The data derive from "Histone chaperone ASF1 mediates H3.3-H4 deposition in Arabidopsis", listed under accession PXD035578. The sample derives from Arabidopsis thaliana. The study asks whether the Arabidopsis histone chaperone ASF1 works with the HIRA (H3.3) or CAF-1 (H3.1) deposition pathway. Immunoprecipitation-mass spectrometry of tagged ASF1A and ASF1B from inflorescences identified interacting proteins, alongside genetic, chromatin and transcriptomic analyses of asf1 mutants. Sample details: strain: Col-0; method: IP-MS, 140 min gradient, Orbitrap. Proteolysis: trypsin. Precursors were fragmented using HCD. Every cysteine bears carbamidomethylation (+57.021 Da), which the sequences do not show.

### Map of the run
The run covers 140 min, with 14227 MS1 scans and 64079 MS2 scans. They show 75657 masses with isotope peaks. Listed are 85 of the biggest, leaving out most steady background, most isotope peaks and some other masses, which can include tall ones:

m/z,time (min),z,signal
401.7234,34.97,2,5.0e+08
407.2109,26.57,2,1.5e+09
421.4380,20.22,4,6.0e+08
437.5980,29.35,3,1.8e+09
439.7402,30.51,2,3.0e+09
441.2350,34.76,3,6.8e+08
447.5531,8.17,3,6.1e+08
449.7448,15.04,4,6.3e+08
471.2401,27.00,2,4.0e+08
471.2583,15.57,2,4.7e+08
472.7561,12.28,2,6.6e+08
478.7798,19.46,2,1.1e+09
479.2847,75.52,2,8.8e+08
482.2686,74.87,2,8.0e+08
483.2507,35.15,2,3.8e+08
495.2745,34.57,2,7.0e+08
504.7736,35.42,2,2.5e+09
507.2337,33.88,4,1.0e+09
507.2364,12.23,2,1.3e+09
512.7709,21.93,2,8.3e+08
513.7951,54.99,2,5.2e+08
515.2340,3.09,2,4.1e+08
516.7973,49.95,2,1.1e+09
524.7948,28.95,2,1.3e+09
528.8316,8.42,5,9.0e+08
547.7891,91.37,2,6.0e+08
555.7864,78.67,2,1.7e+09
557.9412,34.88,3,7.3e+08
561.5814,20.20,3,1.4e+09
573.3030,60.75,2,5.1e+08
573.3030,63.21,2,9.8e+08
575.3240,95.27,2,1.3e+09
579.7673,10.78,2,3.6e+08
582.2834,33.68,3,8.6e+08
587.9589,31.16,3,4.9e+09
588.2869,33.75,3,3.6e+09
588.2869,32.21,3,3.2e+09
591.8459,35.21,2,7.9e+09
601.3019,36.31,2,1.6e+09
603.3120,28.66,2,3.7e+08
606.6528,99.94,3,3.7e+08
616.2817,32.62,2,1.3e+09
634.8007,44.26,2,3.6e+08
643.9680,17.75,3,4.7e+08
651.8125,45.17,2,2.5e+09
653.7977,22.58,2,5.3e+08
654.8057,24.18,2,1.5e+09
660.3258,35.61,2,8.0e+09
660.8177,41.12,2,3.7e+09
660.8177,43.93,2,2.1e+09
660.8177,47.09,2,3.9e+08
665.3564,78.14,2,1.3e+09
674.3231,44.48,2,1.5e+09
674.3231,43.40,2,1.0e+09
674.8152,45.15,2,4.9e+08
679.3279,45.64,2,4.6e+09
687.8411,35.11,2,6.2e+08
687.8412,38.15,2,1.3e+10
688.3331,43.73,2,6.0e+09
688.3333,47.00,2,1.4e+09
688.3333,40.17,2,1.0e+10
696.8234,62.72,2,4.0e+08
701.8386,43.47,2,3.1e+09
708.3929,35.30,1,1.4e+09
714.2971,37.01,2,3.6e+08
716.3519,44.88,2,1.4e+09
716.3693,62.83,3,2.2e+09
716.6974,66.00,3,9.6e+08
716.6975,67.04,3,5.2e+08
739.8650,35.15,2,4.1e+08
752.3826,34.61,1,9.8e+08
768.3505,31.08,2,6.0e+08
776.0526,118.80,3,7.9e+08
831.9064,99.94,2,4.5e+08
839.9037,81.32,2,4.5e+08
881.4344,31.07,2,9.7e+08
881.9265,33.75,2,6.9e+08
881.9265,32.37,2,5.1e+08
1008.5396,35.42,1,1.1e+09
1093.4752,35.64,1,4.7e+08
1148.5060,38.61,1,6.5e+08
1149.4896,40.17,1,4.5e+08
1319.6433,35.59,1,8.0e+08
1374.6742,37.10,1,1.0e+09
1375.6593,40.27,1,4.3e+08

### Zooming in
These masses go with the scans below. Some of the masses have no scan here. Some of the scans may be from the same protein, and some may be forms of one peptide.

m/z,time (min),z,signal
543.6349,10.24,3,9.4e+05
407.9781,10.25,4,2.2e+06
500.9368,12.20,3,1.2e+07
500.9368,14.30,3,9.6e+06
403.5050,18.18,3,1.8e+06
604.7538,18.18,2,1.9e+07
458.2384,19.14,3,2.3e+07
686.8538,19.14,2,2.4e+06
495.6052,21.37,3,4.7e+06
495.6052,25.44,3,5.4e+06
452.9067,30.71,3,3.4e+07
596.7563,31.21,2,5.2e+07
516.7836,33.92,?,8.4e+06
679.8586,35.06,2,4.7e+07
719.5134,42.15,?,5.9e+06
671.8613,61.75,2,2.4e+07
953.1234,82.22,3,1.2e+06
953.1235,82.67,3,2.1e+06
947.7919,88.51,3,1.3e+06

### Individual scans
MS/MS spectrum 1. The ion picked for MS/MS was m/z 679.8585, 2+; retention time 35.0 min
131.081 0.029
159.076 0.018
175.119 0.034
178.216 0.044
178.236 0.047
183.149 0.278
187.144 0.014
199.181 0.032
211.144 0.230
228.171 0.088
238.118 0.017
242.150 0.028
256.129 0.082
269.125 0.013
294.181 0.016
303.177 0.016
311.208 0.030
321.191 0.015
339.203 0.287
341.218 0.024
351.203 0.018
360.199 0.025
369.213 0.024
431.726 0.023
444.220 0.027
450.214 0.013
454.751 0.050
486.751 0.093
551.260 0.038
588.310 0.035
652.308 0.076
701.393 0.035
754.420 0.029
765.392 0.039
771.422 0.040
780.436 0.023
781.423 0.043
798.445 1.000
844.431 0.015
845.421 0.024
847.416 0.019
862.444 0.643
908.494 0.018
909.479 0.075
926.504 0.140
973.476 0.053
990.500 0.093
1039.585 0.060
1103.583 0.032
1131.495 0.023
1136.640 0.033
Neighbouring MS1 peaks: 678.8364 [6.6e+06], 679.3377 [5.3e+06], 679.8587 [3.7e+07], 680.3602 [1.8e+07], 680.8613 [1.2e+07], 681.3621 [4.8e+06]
Explained peaks:
mz,ion
175.119,y1 +R
303.177,y2 +Q
450.214,y3 +M(ox)
551.260,y4 +T
652.308,y5 +T
765.392,y6 +L
862.444,y7 +P
431.726,y7^2
990.500,y8 +Q
1103.583,y9 +L
159.076,b2 +SA
256.129,b3 +P
369.213,b4 +L
588.310,y5-CH4SO
701.393,y6-CH4SO
798.445,y7-CH4SO
844.431,y7-H2O
845.421,y7-NH3
926.504,y8-CH4SO
973.476,y8-NH3
486.751,y8-H2O^2
1039.585,y9-CH4SO
1136.640,y10-CH4SO
238.118,b3-H2O
351.203,b4-H2O
131.081,a2
341.218,a4
339.203,internal PLQ
Assignment: SAPLQPLTTM(ox)QR
Estimated confidence: 99%
Other contenders: n/a

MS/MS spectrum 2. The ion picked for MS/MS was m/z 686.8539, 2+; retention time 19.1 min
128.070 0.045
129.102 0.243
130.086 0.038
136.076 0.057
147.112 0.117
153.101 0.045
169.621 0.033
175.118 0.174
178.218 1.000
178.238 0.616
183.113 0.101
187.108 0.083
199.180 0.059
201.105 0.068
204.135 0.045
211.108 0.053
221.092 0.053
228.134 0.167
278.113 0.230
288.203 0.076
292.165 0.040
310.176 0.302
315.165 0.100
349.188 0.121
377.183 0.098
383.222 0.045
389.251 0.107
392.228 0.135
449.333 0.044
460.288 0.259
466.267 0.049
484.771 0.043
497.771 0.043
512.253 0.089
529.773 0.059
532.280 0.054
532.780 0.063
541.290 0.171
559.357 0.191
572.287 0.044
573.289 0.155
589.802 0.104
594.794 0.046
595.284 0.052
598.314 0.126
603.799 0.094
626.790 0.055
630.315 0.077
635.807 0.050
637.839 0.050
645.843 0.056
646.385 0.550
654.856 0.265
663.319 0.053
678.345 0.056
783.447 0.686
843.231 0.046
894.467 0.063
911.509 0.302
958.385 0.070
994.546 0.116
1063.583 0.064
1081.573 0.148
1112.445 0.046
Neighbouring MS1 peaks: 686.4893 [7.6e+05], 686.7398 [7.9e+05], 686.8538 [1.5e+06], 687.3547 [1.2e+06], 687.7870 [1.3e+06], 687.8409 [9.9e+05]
Explained peaks:
mz,ion
175.118,y1 +R
288.203,y2 +L
389.251,y3 +T
460.288,y4 +A
559.357,y5 +V
646.385,y6 +S
783.447,y7 +H
392.228,y7^2
911.509,y8 +Q
529.773,y9^2 +M(ox)
573.289,y10^2 +S
630.315,y11^2 +N
228.134,b2 +LN
315.165,b3 +S
383.222,y7-H2O^2
894.467,y8-NH3
994.546,y9-CH4SO
1081.573,y10-CH4SO
541.290,y10-CH4SO^2
598.314,y11-CH4SO^2
211.108,b2-NH3
663.319,b6-CH4SO
654.856,p-CH4SO^2
678.345,p-NH3^2
Assignment: LNSM(ox)QHSVATLR
Estimated confidence: 99%
Other contenders: n/a

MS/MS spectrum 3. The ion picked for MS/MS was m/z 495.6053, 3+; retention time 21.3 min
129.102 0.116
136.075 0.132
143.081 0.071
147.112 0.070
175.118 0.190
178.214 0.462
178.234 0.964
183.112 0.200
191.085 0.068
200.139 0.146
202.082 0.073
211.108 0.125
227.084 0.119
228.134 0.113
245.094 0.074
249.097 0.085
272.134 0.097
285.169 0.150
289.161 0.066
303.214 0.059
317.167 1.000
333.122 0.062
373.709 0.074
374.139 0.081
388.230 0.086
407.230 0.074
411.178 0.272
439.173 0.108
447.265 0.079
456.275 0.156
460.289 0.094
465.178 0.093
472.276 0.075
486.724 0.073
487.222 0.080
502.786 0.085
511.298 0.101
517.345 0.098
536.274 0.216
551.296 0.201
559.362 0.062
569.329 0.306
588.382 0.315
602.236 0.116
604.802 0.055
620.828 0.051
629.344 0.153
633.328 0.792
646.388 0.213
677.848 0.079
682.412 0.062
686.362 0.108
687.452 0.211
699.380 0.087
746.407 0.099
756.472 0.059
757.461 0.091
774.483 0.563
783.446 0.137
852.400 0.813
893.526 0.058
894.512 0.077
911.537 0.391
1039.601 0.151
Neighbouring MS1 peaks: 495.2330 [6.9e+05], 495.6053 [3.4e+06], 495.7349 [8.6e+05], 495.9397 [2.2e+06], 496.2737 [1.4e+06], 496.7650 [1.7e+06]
Against scan 2, this peptide measures about 112.10 Da heavier. The peaks in common include scan 2's b2. Shifted by that mass, divided by the ion's charge: that scan's y10^2 to 629.344 (y11^2 here), y11^2 to 686.362 (y12^2 here).
Explained peaks:
mz,ion
147.112,y1 +K
303.214,y2 +R
517.345,y4 +TL
588.382,y5 +A
687.452,y6 +V
774.483,y7 +S
911.537,y8 +H
456.275,y8^2
1039.601,y9 +Q
629.344,y11^2 +SM
686.362,y12^2 +N
228.134,b2 +LN
129.102,y1-H2O
756.472,y7-H2O
757.461,y7-NH3
893.526,y8-H2O
894.512,y8-NH3
447.265,y8-H2O^2
511.298,y9-H2O^2
620.828,y11-NH3^2
677.848,y12-NH3^2
211.108,b2-NH3
200.139,a2
333.122,internal NSM
Assignment: LNSMQHSVATLRK
Estimated confidence: 99%
Other contenders: n/a

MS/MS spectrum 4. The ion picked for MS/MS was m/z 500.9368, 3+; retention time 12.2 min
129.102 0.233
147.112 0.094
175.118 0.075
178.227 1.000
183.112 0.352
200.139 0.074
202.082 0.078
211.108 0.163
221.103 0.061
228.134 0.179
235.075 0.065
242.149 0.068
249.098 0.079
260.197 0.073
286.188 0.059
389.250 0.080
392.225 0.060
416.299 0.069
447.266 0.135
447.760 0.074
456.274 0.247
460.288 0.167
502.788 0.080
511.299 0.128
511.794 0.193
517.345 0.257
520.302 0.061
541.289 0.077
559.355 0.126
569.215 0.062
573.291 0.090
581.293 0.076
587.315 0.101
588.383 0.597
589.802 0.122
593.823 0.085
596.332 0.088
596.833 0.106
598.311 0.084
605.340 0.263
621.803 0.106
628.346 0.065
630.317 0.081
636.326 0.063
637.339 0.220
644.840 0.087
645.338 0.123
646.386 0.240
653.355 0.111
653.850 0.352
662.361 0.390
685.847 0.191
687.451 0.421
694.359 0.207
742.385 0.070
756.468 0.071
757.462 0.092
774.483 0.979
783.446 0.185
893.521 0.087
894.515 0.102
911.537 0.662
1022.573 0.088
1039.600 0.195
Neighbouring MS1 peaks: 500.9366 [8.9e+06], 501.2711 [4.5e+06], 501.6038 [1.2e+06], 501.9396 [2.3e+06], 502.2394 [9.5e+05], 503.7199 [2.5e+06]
Relative to scan 3, the neutral mass is about 15.99 Da heavier. Recurring here: scan 3's y1, y4, y5, y6, y7, y8, y8^2 and y9. Shifted by that mass, divided by the ion's charge: scan 3's y11^2 to 637.339, y12^2 to 694.359.
Explained peaks:
mz,ion
147.112,y1 +K
416.299,y3 +LR
517.345,y4 +T
588.383,y5 +A
687.451,y6 +V
774.483,y7 +S
911.537,y8 +H
456.274,y8^2
1039.600,y9 +Q
520.302,y9^2
593.823,y10^2 +M(ox)
637.339,y11^2 +S
694.359,y12^2 +N
228.134,b2 +LN
129.102,y1-H2O
286.188,y2-NH3
756.468,y7-H2O
757.462,y7-NH3
894.515,y8-NH3
447.266,y8-H2O^2
447.760,y8-NH3^2
1022.573,y9-NH3
511.299,y9-H2O^2
511.794,y9-NH3^2
605.340,y11-CH4SO^2
662.361,y12-CH4SO^2
685.847,y12-NH3^2
211.108,b2-NH3
200.139,a2
202.082,internal NS
235.075,internal SM(ox)
Assignment: LNSM(ox)QHSVATLRK
Estimated confidence: 99%
Other contenders: n/a

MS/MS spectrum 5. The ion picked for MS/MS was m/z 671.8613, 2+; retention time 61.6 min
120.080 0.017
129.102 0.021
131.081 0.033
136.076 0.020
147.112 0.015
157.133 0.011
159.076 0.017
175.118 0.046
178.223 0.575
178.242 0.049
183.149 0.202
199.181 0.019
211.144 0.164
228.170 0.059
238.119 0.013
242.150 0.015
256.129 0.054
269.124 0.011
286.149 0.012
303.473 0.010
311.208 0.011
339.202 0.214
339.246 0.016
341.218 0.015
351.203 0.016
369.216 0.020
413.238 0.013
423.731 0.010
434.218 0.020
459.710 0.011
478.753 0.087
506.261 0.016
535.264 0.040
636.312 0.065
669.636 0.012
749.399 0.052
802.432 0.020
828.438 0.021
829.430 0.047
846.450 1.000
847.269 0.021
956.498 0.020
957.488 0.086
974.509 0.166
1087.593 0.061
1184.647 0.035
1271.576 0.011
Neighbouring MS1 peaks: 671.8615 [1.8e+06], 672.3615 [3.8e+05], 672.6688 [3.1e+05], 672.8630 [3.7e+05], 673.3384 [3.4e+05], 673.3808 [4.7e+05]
Against scan 1, this peptide measures about 15.99 Da lighter. Recurring here: scan 1's b2, b3, b4 and y1. Moved by the same mass: that scan's y3 to 434.218, y4 to 535.264, y5 to 636.312, y6 to 749.399, y7 to 846.450.
Explained peaks:
mz,ion
175.118,y1 +R
434.218,y3 +MQ
535.264,y4 +T
636.312,y5 +T
749.399,y6 +L
846.450,y7 +P
423.731,y7^2
974.509,y8 +Q
1087.593,y9 +L
1184.647,y10 +P
159.076,b2 +SA
256.129,b3 +P
369.216,b4 +L
286.149,y2-NH3
828.438,y7-H2O
829.430,y7-NH3
956.498,y8-H2O
957.488,y8-NH3
478.753,y8-H2O^2
238.119,b3-H2O
351.203,b4-H2O
131.081,a2
341.218,a4
183.149,internal PL-CO
211.144,internal PL
242.150,internal LQ
339.202,internal PLQ
413.238,internal PLTT
Assignment: SAPLQPLTTMQR
Estimated confidence: 99%
Other contenders: n/a

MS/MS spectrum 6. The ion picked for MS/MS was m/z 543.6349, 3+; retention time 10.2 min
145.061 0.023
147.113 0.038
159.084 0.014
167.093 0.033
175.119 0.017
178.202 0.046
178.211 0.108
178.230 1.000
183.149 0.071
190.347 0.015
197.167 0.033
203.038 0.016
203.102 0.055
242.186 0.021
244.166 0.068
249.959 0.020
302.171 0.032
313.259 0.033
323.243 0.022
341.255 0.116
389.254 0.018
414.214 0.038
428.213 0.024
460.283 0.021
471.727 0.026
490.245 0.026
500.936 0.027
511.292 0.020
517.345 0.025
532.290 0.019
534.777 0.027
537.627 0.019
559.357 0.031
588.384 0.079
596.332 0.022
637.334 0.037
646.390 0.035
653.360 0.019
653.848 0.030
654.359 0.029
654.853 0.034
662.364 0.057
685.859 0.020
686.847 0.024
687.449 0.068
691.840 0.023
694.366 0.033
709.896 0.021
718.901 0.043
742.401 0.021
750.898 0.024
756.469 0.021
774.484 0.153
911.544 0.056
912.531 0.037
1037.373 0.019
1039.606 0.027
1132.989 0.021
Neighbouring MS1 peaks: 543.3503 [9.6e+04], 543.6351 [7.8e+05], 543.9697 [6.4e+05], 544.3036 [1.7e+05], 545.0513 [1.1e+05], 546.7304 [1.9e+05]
Relative to scan 4, this peptide measures about 128.09 Da heavier. Shared peaks include scan 4's y4, y5, y6, y7, y8, y9, y11^2 and y12^2.
Explained peaks:
mz,ion
147.113,y1 +K
517.345,y4 +TLR
588.384,y5 +A
687.449,y6 +V
774.484,y7 +S
911.544,y8 +H
1039.606,y9 +Q
637.334,y11^2 +SM(ox)
694.366,y12^2 +N
750.898,y13^2 +L
500.936,y13^3
242.186,b2 +KL
428.213,b7^2
471.727,b8^2 +S
756.469,y7-H2O
511.292,y9-H2O^2
662.364,y12-CH4SO^2
685.859,y12-NH3^2
718.901,y13-CH4SO^2
742.401,y13-NH3^2
654.359,b6-CH4SO
654.853,b12-H2O^2
537.627,p-H2O^3
Assignment: KLNSM(ox)QHSVATLRK
Estimated confidence: 99%
Other contenders: n/a

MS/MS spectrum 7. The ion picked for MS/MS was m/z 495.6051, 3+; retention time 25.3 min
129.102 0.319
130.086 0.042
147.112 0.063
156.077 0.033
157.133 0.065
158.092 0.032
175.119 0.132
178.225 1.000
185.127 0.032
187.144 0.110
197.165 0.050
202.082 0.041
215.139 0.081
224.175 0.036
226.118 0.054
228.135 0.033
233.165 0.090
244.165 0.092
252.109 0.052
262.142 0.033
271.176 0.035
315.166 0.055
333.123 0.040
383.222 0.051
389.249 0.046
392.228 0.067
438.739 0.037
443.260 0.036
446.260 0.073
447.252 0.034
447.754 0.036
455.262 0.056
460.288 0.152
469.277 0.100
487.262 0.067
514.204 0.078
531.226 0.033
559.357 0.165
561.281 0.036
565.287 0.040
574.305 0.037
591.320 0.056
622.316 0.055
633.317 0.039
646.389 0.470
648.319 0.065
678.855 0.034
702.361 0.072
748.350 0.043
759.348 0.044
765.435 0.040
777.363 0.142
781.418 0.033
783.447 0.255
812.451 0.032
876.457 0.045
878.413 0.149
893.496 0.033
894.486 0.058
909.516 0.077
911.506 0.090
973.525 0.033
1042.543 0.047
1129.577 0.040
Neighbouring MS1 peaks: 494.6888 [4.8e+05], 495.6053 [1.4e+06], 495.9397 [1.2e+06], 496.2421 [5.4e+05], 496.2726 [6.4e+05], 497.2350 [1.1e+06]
Relative to scan 2, this peptide measures about 112.10 Da heavier. Shared peaks include scan 2's y1, y3, y4, y5, y6, y7, y7^2 and y8.
Explained peaks:
mz,ion
175.119,y1 +R
389.249,y3 +TL
460.288,y4 +A
559.357,y5 +V
646.389,y6 +S
783.447,y7 +H
392.228,y7^2
911.506,y8 +Q
1042.543,y9 +M
1129.577,y10 +S
565.287,y10^2
622.316,y11^2 +N
678.855,y12^2 +L
443.260,b4
574.305,b5 +M
702.361,b6 +Q
158.092,y1-NH3
271.176,y2-NH3
765.435,y7-H2O
383.222,y7-H2O^2
893.496,y8-H2O
894.486,y8-NH3
447.252,y8-H2O^2
224.175,b2-H2O
315.166,internal LNS
333.123,internal NSM
447.754,y8-H2O^2 M+1
Assignment: KLNSMQHSVATLR
Estimated confidence: 99%
Other contenders: n/a

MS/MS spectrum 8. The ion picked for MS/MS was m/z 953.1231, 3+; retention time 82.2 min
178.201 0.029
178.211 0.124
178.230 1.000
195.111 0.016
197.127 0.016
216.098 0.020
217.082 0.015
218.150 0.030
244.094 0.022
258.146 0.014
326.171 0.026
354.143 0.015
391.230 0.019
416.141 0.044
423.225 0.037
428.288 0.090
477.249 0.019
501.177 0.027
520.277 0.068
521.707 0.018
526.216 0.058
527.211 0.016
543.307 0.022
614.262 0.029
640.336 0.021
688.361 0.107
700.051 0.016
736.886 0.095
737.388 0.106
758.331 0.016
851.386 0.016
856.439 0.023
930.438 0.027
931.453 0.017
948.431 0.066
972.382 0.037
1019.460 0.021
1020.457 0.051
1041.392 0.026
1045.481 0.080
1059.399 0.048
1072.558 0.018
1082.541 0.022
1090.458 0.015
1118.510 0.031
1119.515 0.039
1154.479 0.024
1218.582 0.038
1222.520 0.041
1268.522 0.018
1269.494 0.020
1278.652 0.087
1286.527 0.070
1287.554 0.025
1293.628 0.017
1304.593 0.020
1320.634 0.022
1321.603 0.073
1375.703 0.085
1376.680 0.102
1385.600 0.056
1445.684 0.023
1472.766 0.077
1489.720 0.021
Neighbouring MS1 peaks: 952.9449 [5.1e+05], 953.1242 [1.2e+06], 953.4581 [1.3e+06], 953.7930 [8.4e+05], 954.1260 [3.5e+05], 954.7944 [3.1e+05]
Explained peaks:
mz,ion
218.150,y2 +AK
428.288,y4 +PI
543.307,y5 +D
856.439,y8 +PTD
477.249,y9^2 +P
1082.541,y10 +E
1278.652,y12 +PV
1375.703,y13 +P
688.361,y13^2
1472.766,y14 +P
736.886,y14^2
217.082,b2 +TD
354.143,b3 +H
501.177,b4 +M(ox)
614.262,b5 +I
972.382,b8 +QDD
1059.399,b9 +S
1286.527,b11 +LN
1385.600,b12 +V
1320.634,b24^2
640.336,y6-H2O
1041.392,b9-H2O
1154.479,b10-H2O
1268.522,b11-H2O
1269.494,b11-NH3
1321.603,b12-CH4SO
326.171,internal PVE
423.225,internal PPVE
520.277,internal PPPVE
526.216,internal PPTDD
737.388,y14^2 M+1
Assignment: TDHM(ox)IQDDSLNVPPPVEPPTDDPIAK
Estimated confidence: 99%
Other contenders: n/a

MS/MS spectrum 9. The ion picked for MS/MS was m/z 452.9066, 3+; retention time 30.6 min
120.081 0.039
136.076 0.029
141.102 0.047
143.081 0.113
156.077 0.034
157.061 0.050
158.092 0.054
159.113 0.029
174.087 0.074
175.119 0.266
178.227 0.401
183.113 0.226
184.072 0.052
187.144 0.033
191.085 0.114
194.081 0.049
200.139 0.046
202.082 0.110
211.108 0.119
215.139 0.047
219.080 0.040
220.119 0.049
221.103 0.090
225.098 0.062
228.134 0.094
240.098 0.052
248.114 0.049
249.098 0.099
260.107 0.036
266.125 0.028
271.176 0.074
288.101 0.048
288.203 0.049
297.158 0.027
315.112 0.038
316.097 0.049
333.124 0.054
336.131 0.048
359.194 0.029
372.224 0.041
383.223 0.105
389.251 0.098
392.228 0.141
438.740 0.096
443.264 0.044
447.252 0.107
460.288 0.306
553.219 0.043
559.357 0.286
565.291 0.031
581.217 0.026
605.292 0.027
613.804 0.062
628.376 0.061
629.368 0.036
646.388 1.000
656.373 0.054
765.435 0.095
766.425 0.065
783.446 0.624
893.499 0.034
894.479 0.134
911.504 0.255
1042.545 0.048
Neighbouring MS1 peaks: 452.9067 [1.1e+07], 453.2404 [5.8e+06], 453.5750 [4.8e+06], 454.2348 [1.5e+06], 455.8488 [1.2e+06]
Against scan 2, this peptide measures about 16.00 Da lighter. The peaks in common include scan 2's y2, y3, y4, y5, y6, y7, y7^2 and y8. Shifted by that mass, divided by the ion's charge: scan 2's y10^2 to 565.291.
Explained peaks:
mz,ion
175.119,y1 +R
288.203,y2 +L
389.251,y3 +T
460.288,y4 +A
559.357,y5 +V
646.388,y6 +S
783.446,y7 +H
392.228,y7^2
911.504,y8 +Q
1042.545,y9 +M
565.291,y10^2 +S
228.134,b2 +LN
158.092,y1-NH3
271.176,y2-NH3
372.224,y3-NH3
443.264,y4-NH3
628.376,y6-H2O
629.368,y6-NH3
765.435,y7-H2O
766.425,y7-NH3
383.223,y7-H2O^2
893.499,y8-H2O
894.479,y8-NH3
447.252,y8-H2O^2
613.804,y11-NH3^2
211.108,b2-NH3
297.158,b3-H2O
200.139,a2
174.087,internal NS-CO
184.072,internal NS-H2O
187.144,internal TL-CO
191.085,internal SM-CO
202.082,internal NS
215.139,internal TL
219.080,internal SM
225.098,internal HS
260.107,internal MQ
266.125,internal QH
315.112,internal NSM-H2O
333.124,internal NSM
359.194,internal SVAT
Assignment: LNSMQHSVATLR
Estimated confidence: 99%
Other contenders: n/a

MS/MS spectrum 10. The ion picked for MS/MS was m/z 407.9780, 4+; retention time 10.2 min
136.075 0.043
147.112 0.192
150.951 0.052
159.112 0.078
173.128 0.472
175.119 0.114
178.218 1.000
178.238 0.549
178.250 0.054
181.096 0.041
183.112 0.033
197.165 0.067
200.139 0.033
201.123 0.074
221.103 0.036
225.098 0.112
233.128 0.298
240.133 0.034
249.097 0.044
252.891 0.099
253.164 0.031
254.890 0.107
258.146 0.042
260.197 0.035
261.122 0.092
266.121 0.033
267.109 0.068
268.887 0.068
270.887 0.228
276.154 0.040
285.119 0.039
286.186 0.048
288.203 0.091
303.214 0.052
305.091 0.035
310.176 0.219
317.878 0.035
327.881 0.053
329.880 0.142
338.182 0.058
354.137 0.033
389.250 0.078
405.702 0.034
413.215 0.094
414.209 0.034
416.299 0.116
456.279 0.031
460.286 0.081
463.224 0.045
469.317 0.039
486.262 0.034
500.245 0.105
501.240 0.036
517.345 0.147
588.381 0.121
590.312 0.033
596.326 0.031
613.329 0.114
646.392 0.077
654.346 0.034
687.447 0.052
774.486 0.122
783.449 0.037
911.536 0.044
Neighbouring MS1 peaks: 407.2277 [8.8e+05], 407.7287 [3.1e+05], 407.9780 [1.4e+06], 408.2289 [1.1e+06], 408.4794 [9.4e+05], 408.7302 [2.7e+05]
Same neutral mass as scan 6, in a different charge state and at about the same time. The peaks in common include that scan's y1, y4, y5, y6, y7 and y8.
Explained peaks:
mz,ion
147.112,y1 +K
303.214,y2 +R
416.299,y3 +L
517.345,y4 +T
588.381,y5 +A
687.447,y6 +V
774.486,y7 +S
911.536,y8 +H
456.279,y8^2
286.186,y2-NH3
200.139,y3-NH3^2
Assignment: KLNSM(ox)QHSVATLRK
Estimated confidence: 90%
Other contenders: n/a

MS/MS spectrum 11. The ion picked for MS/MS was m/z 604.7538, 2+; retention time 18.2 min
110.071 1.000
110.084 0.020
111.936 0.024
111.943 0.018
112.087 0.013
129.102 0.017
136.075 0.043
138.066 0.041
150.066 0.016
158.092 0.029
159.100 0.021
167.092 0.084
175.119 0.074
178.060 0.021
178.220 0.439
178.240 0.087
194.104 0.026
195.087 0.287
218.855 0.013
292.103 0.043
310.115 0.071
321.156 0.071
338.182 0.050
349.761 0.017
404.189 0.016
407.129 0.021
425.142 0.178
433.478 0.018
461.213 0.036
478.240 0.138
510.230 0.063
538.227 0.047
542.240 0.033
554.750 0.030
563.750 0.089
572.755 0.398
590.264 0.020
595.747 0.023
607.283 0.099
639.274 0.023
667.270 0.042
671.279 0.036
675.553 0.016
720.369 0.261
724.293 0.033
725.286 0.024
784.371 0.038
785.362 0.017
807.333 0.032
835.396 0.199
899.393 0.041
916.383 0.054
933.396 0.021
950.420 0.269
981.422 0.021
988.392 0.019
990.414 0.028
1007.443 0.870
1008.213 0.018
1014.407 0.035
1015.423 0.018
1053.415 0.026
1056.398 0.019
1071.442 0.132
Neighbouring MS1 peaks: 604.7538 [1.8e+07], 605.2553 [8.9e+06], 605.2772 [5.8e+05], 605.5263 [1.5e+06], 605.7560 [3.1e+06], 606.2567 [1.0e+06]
Explained peaks:
mz,ion
175.119,y1 +R
338.182,y2 +Y
542.240,y4 +GM(ox)
671.279,y5 +E
784.371,y6 +I
899.393,y7 +D
1071.442,y9 +GD
195.087,b2 +HG
310.115,b3 +D
425.142,b4 +D
538.227,b5 +I
667.270,b6 +E
724.293,b7 +G
158.092,y1-NH3
321.156,y2-NH3
478.240,y4-CH4SO
607.283,y5-CH4SO
720.369,y6-CH4SO
835.396,y7-CH4SO
950.420,y8-CH4SO
1007.443,y9-CH4SO
292.103,b3-H2O
407.129,b4-H2O
807.333,b8-CH4SO
167.092,a2
510.230,a5
639.274,a6
572.755,p-CH4SO^2
595.747,p-H2O^2
110.071,imm. H
112.087,imm. R-NH3
136.075,imm. Y
Assignment: HGDDIEGM(ox)YR
Estimated confidence: 99%
Other contenders: n/a

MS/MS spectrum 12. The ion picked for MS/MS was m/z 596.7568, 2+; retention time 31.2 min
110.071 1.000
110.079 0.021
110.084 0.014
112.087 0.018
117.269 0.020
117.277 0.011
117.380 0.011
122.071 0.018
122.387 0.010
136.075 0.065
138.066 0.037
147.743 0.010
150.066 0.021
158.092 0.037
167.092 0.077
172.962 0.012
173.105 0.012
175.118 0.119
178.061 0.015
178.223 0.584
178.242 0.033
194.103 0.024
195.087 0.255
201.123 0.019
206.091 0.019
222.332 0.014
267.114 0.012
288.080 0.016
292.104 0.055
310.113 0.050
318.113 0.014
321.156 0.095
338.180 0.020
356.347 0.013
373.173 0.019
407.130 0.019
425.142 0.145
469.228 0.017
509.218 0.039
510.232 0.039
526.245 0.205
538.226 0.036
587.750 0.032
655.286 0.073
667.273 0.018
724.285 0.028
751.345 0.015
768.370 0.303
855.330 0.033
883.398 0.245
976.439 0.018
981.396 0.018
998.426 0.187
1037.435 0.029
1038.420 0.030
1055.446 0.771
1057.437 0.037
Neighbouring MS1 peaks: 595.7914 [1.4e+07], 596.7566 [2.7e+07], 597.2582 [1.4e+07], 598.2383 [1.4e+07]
Compared with scan 11, this peptide measures about 15.99 Da lighter. Shared peaks include that scan's b2, b3, b4, b5, b6, b7, y1 and y2. Shifted by that mass: scan 11's y4 to 526.245, y5 to 655.286, y6 to 768.370, y7 to 883.398, y9 to 1055.446.
Explained peaks:
mz,ion
175.118,y1 +R
338.180,y2 +Y
526.245,y4 +GM
655.286,y5 +E
768.370,y6 +I
883.398,y7 +D
998.426,y8 +D
1055.446,y9 +G
195.087,b2 +HG
310.113,b3 +D
425.142,b4 +D
538.226,b5 +I
667.273,b6 +E
724.285,b7 +G
855.330,b8 +M
158.092,y1-NH3
321.156,y2-NH3
509.218,y4-NH3
751.345,y6-NH3
981.396,y8-NH3
1037.435,y9-H2O
1038.420,y9-NH3
292.104,b3-H2O
407.130,b4-H2O
167.092,a2
510.232,a5
587.750,p-H2O^2
288.080,internal GDD
318.113,internal EGM
110.071,imm. H
112.087,imm. R-NH3
136.075,imm. Y
Assignment: HGDDIEGMYR
Estimated confidence: 99%
Other contenders: n/a

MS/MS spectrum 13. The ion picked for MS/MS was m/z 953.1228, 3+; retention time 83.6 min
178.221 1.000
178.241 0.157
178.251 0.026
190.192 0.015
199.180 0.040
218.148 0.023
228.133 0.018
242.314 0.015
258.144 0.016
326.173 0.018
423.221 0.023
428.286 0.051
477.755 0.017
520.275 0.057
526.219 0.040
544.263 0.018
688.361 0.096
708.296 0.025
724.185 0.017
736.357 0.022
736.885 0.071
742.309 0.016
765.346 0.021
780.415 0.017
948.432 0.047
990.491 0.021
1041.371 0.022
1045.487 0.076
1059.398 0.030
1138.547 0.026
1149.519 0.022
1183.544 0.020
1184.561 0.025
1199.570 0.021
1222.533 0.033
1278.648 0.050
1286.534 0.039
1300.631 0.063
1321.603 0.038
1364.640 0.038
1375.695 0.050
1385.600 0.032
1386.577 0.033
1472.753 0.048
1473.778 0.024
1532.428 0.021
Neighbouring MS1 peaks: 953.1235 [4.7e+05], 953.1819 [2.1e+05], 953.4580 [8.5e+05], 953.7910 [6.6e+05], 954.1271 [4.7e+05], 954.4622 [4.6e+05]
The same precursor as scan 8. The peaks in common include scan 8's b12, y2, y4, y12, y13, y13^2, y14 and y14^2.
Explained peaks:
mz,ion
218.148,y2 +AK
428.286,y4 +PI
1278.648,y12
1375.695,y13 +P
688.361,y13^2
1472.753,y14 +P
736.885,y14^2
742.309,b6
1059.398,b9 +DDS
1286.534,b11 +LN
1385.600,b12 +V
1041.371,b9-H2O
1222.533,b11-CH4SO
1321.603,b12-CH4SO
1149.519,b21-NH3^2
423.221,internal PPVE
520.275,internal PPPVE
Assignment: TDHM(ox)IQDDSLNVPPPVEPPTDDPIAK
Estimated confidence: 90%
Other contenders: n/a

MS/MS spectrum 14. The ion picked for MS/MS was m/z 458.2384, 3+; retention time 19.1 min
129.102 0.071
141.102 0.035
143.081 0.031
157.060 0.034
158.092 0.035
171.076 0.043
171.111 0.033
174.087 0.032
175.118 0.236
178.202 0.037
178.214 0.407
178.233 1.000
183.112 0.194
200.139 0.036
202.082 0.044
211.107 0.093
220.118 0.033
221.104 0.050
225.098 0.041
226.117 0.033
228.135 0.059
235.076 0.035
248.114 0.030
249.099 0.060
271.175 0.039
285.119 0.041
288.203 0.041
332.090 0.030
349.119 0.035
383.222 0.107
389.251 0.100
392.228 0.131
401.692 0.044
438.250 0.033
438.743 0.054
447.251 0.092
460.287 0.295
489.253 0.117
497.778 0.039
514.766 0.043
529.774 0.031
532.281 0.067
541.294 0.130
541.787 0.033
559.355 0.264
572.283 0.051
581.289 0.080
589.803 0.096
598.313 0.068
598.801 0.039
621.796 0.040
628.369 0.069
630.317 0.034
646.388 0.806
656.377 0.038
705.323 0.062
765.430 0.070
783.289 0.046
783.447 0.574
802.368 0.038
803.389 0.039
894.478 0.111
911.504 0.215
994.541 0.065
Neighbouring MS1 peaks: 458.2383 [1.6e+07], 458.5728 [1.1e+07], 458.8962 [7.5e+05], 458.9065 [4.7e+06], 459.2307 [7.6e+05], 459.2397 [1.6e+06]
Same neutral mass as scan 2, at another charge and at about the same time. Shared peaks include that scan's y4, y5, y6, y7, y7^2, y8, y9^2 and y11^2.
Explained peaks:
mz,ion
175.118,y1 +R
288.203,y2 +L
389.251,y3 +T
460.287,y4 +A
559.355,y5 +V
646.388,y6 +S
783.447,y7 +H
392.228,y7^2
911.504,y8 +Q
529.774,y9^2 +M(ox)
630.317,y11^2 +NS
228.135,b2 +LN
158.092,y1-NH3
271.175,y2-NH3
765.430,y7-H2O
383.222,y7-H2O^2
894.478,y8-NH3
447.251,y8-H2O^2
994.541,y9-CH4SO
497.778,y9-CH4SO^2
598.313,y11-CH4SO^2
621.796,y11-NH3^2
211.107,b2-NH3
200.139,a2
174.087,internal NS-CO
202.082,internal NS
225.098,internal HS
235.076,internal SM(ox)
349.119,internal NSM(ox)
Assignment: LNSM(ox)QHSVATLR
Estimated confidence: 99%
Other contenders: n/a

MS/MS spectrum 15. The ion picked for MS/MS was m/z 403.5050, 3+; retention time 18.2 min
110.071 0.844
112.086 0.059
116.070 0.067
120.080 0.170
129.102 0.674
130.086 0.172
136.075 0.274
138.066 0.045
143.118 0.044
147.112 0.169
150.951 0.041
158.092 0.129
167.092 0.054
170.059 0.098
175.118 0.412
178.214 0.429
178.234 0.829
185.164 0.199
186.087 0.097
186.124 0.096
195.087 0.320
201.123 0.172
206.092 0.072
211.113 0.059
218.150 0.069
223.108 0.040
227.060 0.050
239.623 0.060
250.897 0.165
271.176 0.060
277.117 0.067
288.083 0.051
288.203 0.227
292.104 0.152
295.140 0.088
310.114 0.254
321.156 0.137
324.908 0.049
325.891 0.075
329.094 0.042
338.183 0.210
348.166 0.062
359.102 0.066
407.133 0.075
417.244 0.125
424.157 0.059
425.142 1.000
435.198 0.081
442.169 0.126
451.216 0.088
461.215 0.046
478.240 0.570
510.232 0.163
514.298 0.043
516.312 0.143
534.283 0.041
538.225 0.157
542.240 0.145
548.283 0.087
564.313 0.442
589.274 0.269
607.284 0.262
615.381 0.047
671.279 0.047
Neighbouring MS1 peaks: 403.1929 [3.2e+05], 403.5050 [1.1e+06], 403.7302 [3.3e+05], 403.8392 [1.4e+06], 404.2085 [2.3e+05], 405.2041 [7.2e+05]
Same neutral mass as scan 11, at another charge and at about the same time. The peaks in common include scan 11's b2, b3, b4, b5, y1, y2, y4 and y5.
Explained peaks:
mz,ion
175.118,y1 +R
338.183,y2 +Y
542.240,y4 +GM(ox)
671.279,y5 +E
195.087,b2 +HG
310.114,b3 +D
425.142,b4 +D
538.225,b5 +I
158.092,y1-NH3
321.156,y2-NH3
478.240,y4-CH4SO
607.284,y5-CH4SO
292.104,b3-H2O
407.133,b4-H2O
167.092,a2
510.232,a5
288.083,internal GDD
110.071,imm. H
112.086,imm. R-NH3
136.075,imm. Y
Assignment: HGDDIEGM(ox)YR
Estimated confidence: 99%
Other contenders: n/a

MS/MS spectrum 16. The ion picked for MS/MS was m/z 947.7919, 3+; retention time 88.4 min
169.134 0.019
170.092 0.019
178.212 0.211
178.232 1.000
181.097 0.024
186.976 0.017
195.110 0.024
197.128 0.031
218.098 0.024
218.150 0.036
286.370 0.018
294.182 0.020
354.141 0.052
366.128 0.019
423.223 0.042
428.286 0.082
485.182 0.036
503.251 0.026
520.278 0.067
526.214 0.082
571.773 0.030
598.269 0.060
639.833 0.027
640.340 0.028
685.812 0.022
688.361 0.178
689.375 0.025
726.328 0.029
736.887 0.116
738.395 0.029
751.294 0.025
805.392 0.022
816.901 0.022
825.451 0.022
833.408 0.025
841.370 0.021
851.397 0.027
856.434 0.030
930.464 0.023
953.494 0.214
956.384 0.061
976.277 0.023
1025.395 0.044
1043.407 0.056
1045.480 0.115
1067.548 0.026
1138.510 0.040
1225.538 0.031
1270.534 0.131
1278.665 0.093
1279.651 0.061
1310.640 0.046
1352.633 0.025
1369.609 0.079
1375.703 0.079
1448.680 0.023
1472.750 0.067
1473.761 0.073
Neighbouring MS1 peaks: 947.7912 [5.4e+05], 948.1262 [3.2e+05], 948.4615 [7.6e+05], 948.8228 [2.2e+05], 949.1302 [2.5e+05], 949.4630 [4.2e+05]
Against scan 13, the neutral mass is about 15.99 Da lighter. Shared peaks include scan 13's y2, y4, y12, y13, y13^2, y14 and y14^2. Shifted by that mass: that scan's b6 to 726.328, b9 to 1043.407, b11 to 1270.534, b12 to 1369.609.
Explained peaks:
mz,ion
218.150,y2 +AK
428.286,y4 +PI
856.434,y8
953.494,y9 +P
1278.665,y12 +PVE
639.833,y12^2
1375.703,y13 +P
688.361,y13^2
1472.750,y14 +P
736.887,y14^2
354.141,b3 +TDH
485.182,b4 +M
598.269,b5 +I
726.328,b6 +Q
956.384,b8 +DD
1043.407,b9 +S
1270.534,b11 +LN
1369.609,b12 +V
640.340,y6-H2O
1025.395,b9-H2O
294.182,internal VPP
423.223,internal PPVE
520.278,internal PPPVE
526.214,internal PPTDD
1473.761,y14 M+1
Assignment: TDHMIQDDSLNVPPPVEPPTDDPIAK
Estimated confidence: 99%
Other contenders: n/a

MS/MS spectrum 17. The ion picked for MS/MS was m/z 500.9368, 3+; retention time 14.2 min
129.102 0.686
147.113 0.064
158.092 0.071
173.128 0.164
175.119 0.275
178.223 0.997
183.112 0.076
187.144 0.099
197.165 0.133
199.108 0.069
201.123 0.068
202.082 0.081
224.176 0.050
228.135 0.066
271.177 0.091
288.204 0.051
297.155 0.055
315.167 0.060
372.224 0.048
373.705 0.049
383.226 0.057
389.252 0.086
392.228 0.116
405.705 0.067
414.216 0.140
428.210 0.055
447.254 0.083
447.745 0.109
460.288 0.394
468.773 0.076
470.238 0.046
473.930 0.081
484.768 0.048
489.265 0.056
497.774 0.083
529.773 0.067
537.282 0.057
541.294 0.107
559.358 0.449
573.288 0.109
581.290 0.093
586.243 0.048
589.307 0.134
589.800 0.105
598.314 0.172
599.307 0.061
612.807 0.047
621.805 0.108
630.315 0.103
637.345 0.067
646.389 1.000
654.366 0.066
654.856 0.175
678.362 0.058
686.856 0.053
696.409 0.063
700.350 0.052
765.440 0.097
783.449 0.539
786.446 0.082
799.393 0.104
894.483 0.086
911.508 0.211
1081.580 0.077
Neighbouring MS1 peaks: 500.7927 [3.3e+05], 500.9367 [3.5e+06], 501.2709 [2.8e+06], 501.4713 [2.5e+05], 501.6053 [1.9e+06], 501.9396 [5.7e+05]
Against scan 7, the neutral mass is about 16.00 Da heavier. Recurring here: that scan's y1, y3, y4, y5, y6, y7, y7^2 and y8. Shifted by that mass, divided by the ion's charge: that scan's y10^2 to 573.288, y11^2 to 630.315, y12^2 to 686.856.
Explained peaks:
mz,ion
175.119,y1 +R
288.204,y2 +L
389.252,y3 +T
460.288,y4 +A
559.358,y5 +V
646.389,y6 +S
783.449,y7 +H
392.228,y7^2
911.508,y8 +Q
529.773,y9^2 +M(ox)
573.288,y10^2 +S
630.315,y11^2 +N
686.856,y12^2 +L
428.210,b7^2
158.092,y1-NH3
271.177,y2-NH3
372.224,y3-NH3
765.440,y7-H2O
383.226,y7-H2O^2
894.483,y8-NH3
447.254,y8-H2O^2
447.745,y8-NH3^2
497.774,y9-CH4SO^2
1081.580,y10-CH4SO
541.294,y10-CH4SO^2
598.314,y11-CH4SO^2
621.805,y11-NH3^2
654.856,y12-CH4SO^2
224.176,b2-H2O
700.350,b6-H2O
202.082,internal NS
228.135,internal LN
297.155,internal LNS-H2O
315.167,internal LNS
Assignment: KLNSM(ox)QHSVATLR
Estimated confidence: 99%
Other contenders: n/a

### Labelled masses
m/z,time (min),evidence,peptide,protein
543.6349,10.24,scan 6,KLNSM(ox)QHSVATLRK,Nucleolar protein 16 (A0A654E7I8)
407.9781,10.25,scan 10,KLNSM(ox)QHSVATLRK,Nucleolar protein 16 (A0A654E7I8)
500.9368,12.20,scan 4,LNSM(ox)QHSVATLRK,Nucleolar protein 16 (A0A654E7I8)
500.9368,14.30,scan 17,KLNSM(ox)QHSVATLR,Nucleolar protein 16 (A0A654E7I8)
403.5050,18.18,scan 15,HGDDIEGM(ox)YR,Nucleolar protein 16 (A0A654E7I8)
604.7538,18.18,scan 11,HGDDIEGM(ox)YR,Nucleolar protein 16 (A0A654E7I8)
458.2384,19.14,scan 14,LNSM(ox)QHSVATLR,Nucleolar protein 16 (A0A654E7I8)
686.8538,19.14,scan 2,LNSM(ox)QHSVATLR,Nucleolar protein 16 (A0A654E7I8)
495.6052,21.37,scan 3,LNSMQHSVATLRK,Nucleolar protein 16 (A0A654E7I8)
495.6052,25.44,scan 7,KLNSMQHSVATLR,Nucleolar protein 16 (A0A654E7I8)
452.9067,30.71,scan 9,LNSMQHSVATLR,Nucleolar protein 16 (A0A654E7I8)
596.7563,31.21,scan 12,HGDDIEGMYR,Nucleolar protein 16 (A0A654E7I8)
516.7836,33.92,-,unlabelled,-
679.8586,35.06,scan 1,SAPLQPLTTM(ox)QR,Nucleolar protein 16 (A0A654E7I8)
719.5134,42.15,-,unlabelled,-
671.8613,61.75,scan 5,SAPLQPLTTMQR,Nucleolar protein 16 (A0A654E7I8)
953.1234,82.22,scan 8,TDHM(ox)IQDDSLNVPPPVEPPTDDPIAK,Nucleolar protein 16 (A0A654E7I8)
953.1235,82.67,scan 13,TDHM(ox)IQDDSLNVPPPVEPPTDDPIAK,Nucleolar protein 16 (A0A654E7I8)
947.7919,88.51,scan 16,TDHMIQDDSLNVPPPVEPPTDDPIAK,Nucleolar protein 16 (A0A654E7I8)

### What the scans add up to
- Scans 1, 2, 3, 4, 5, 6, 7, 8, 9, 10, 11, 12, 13, 14, 15, 16 and 17: 7 peptides of Nucleolar protein 16 (At1g02870, A0A654E7I8). These scans cover residues 76-101, 130-141, 151-160 and 163-176 of its 193 residues.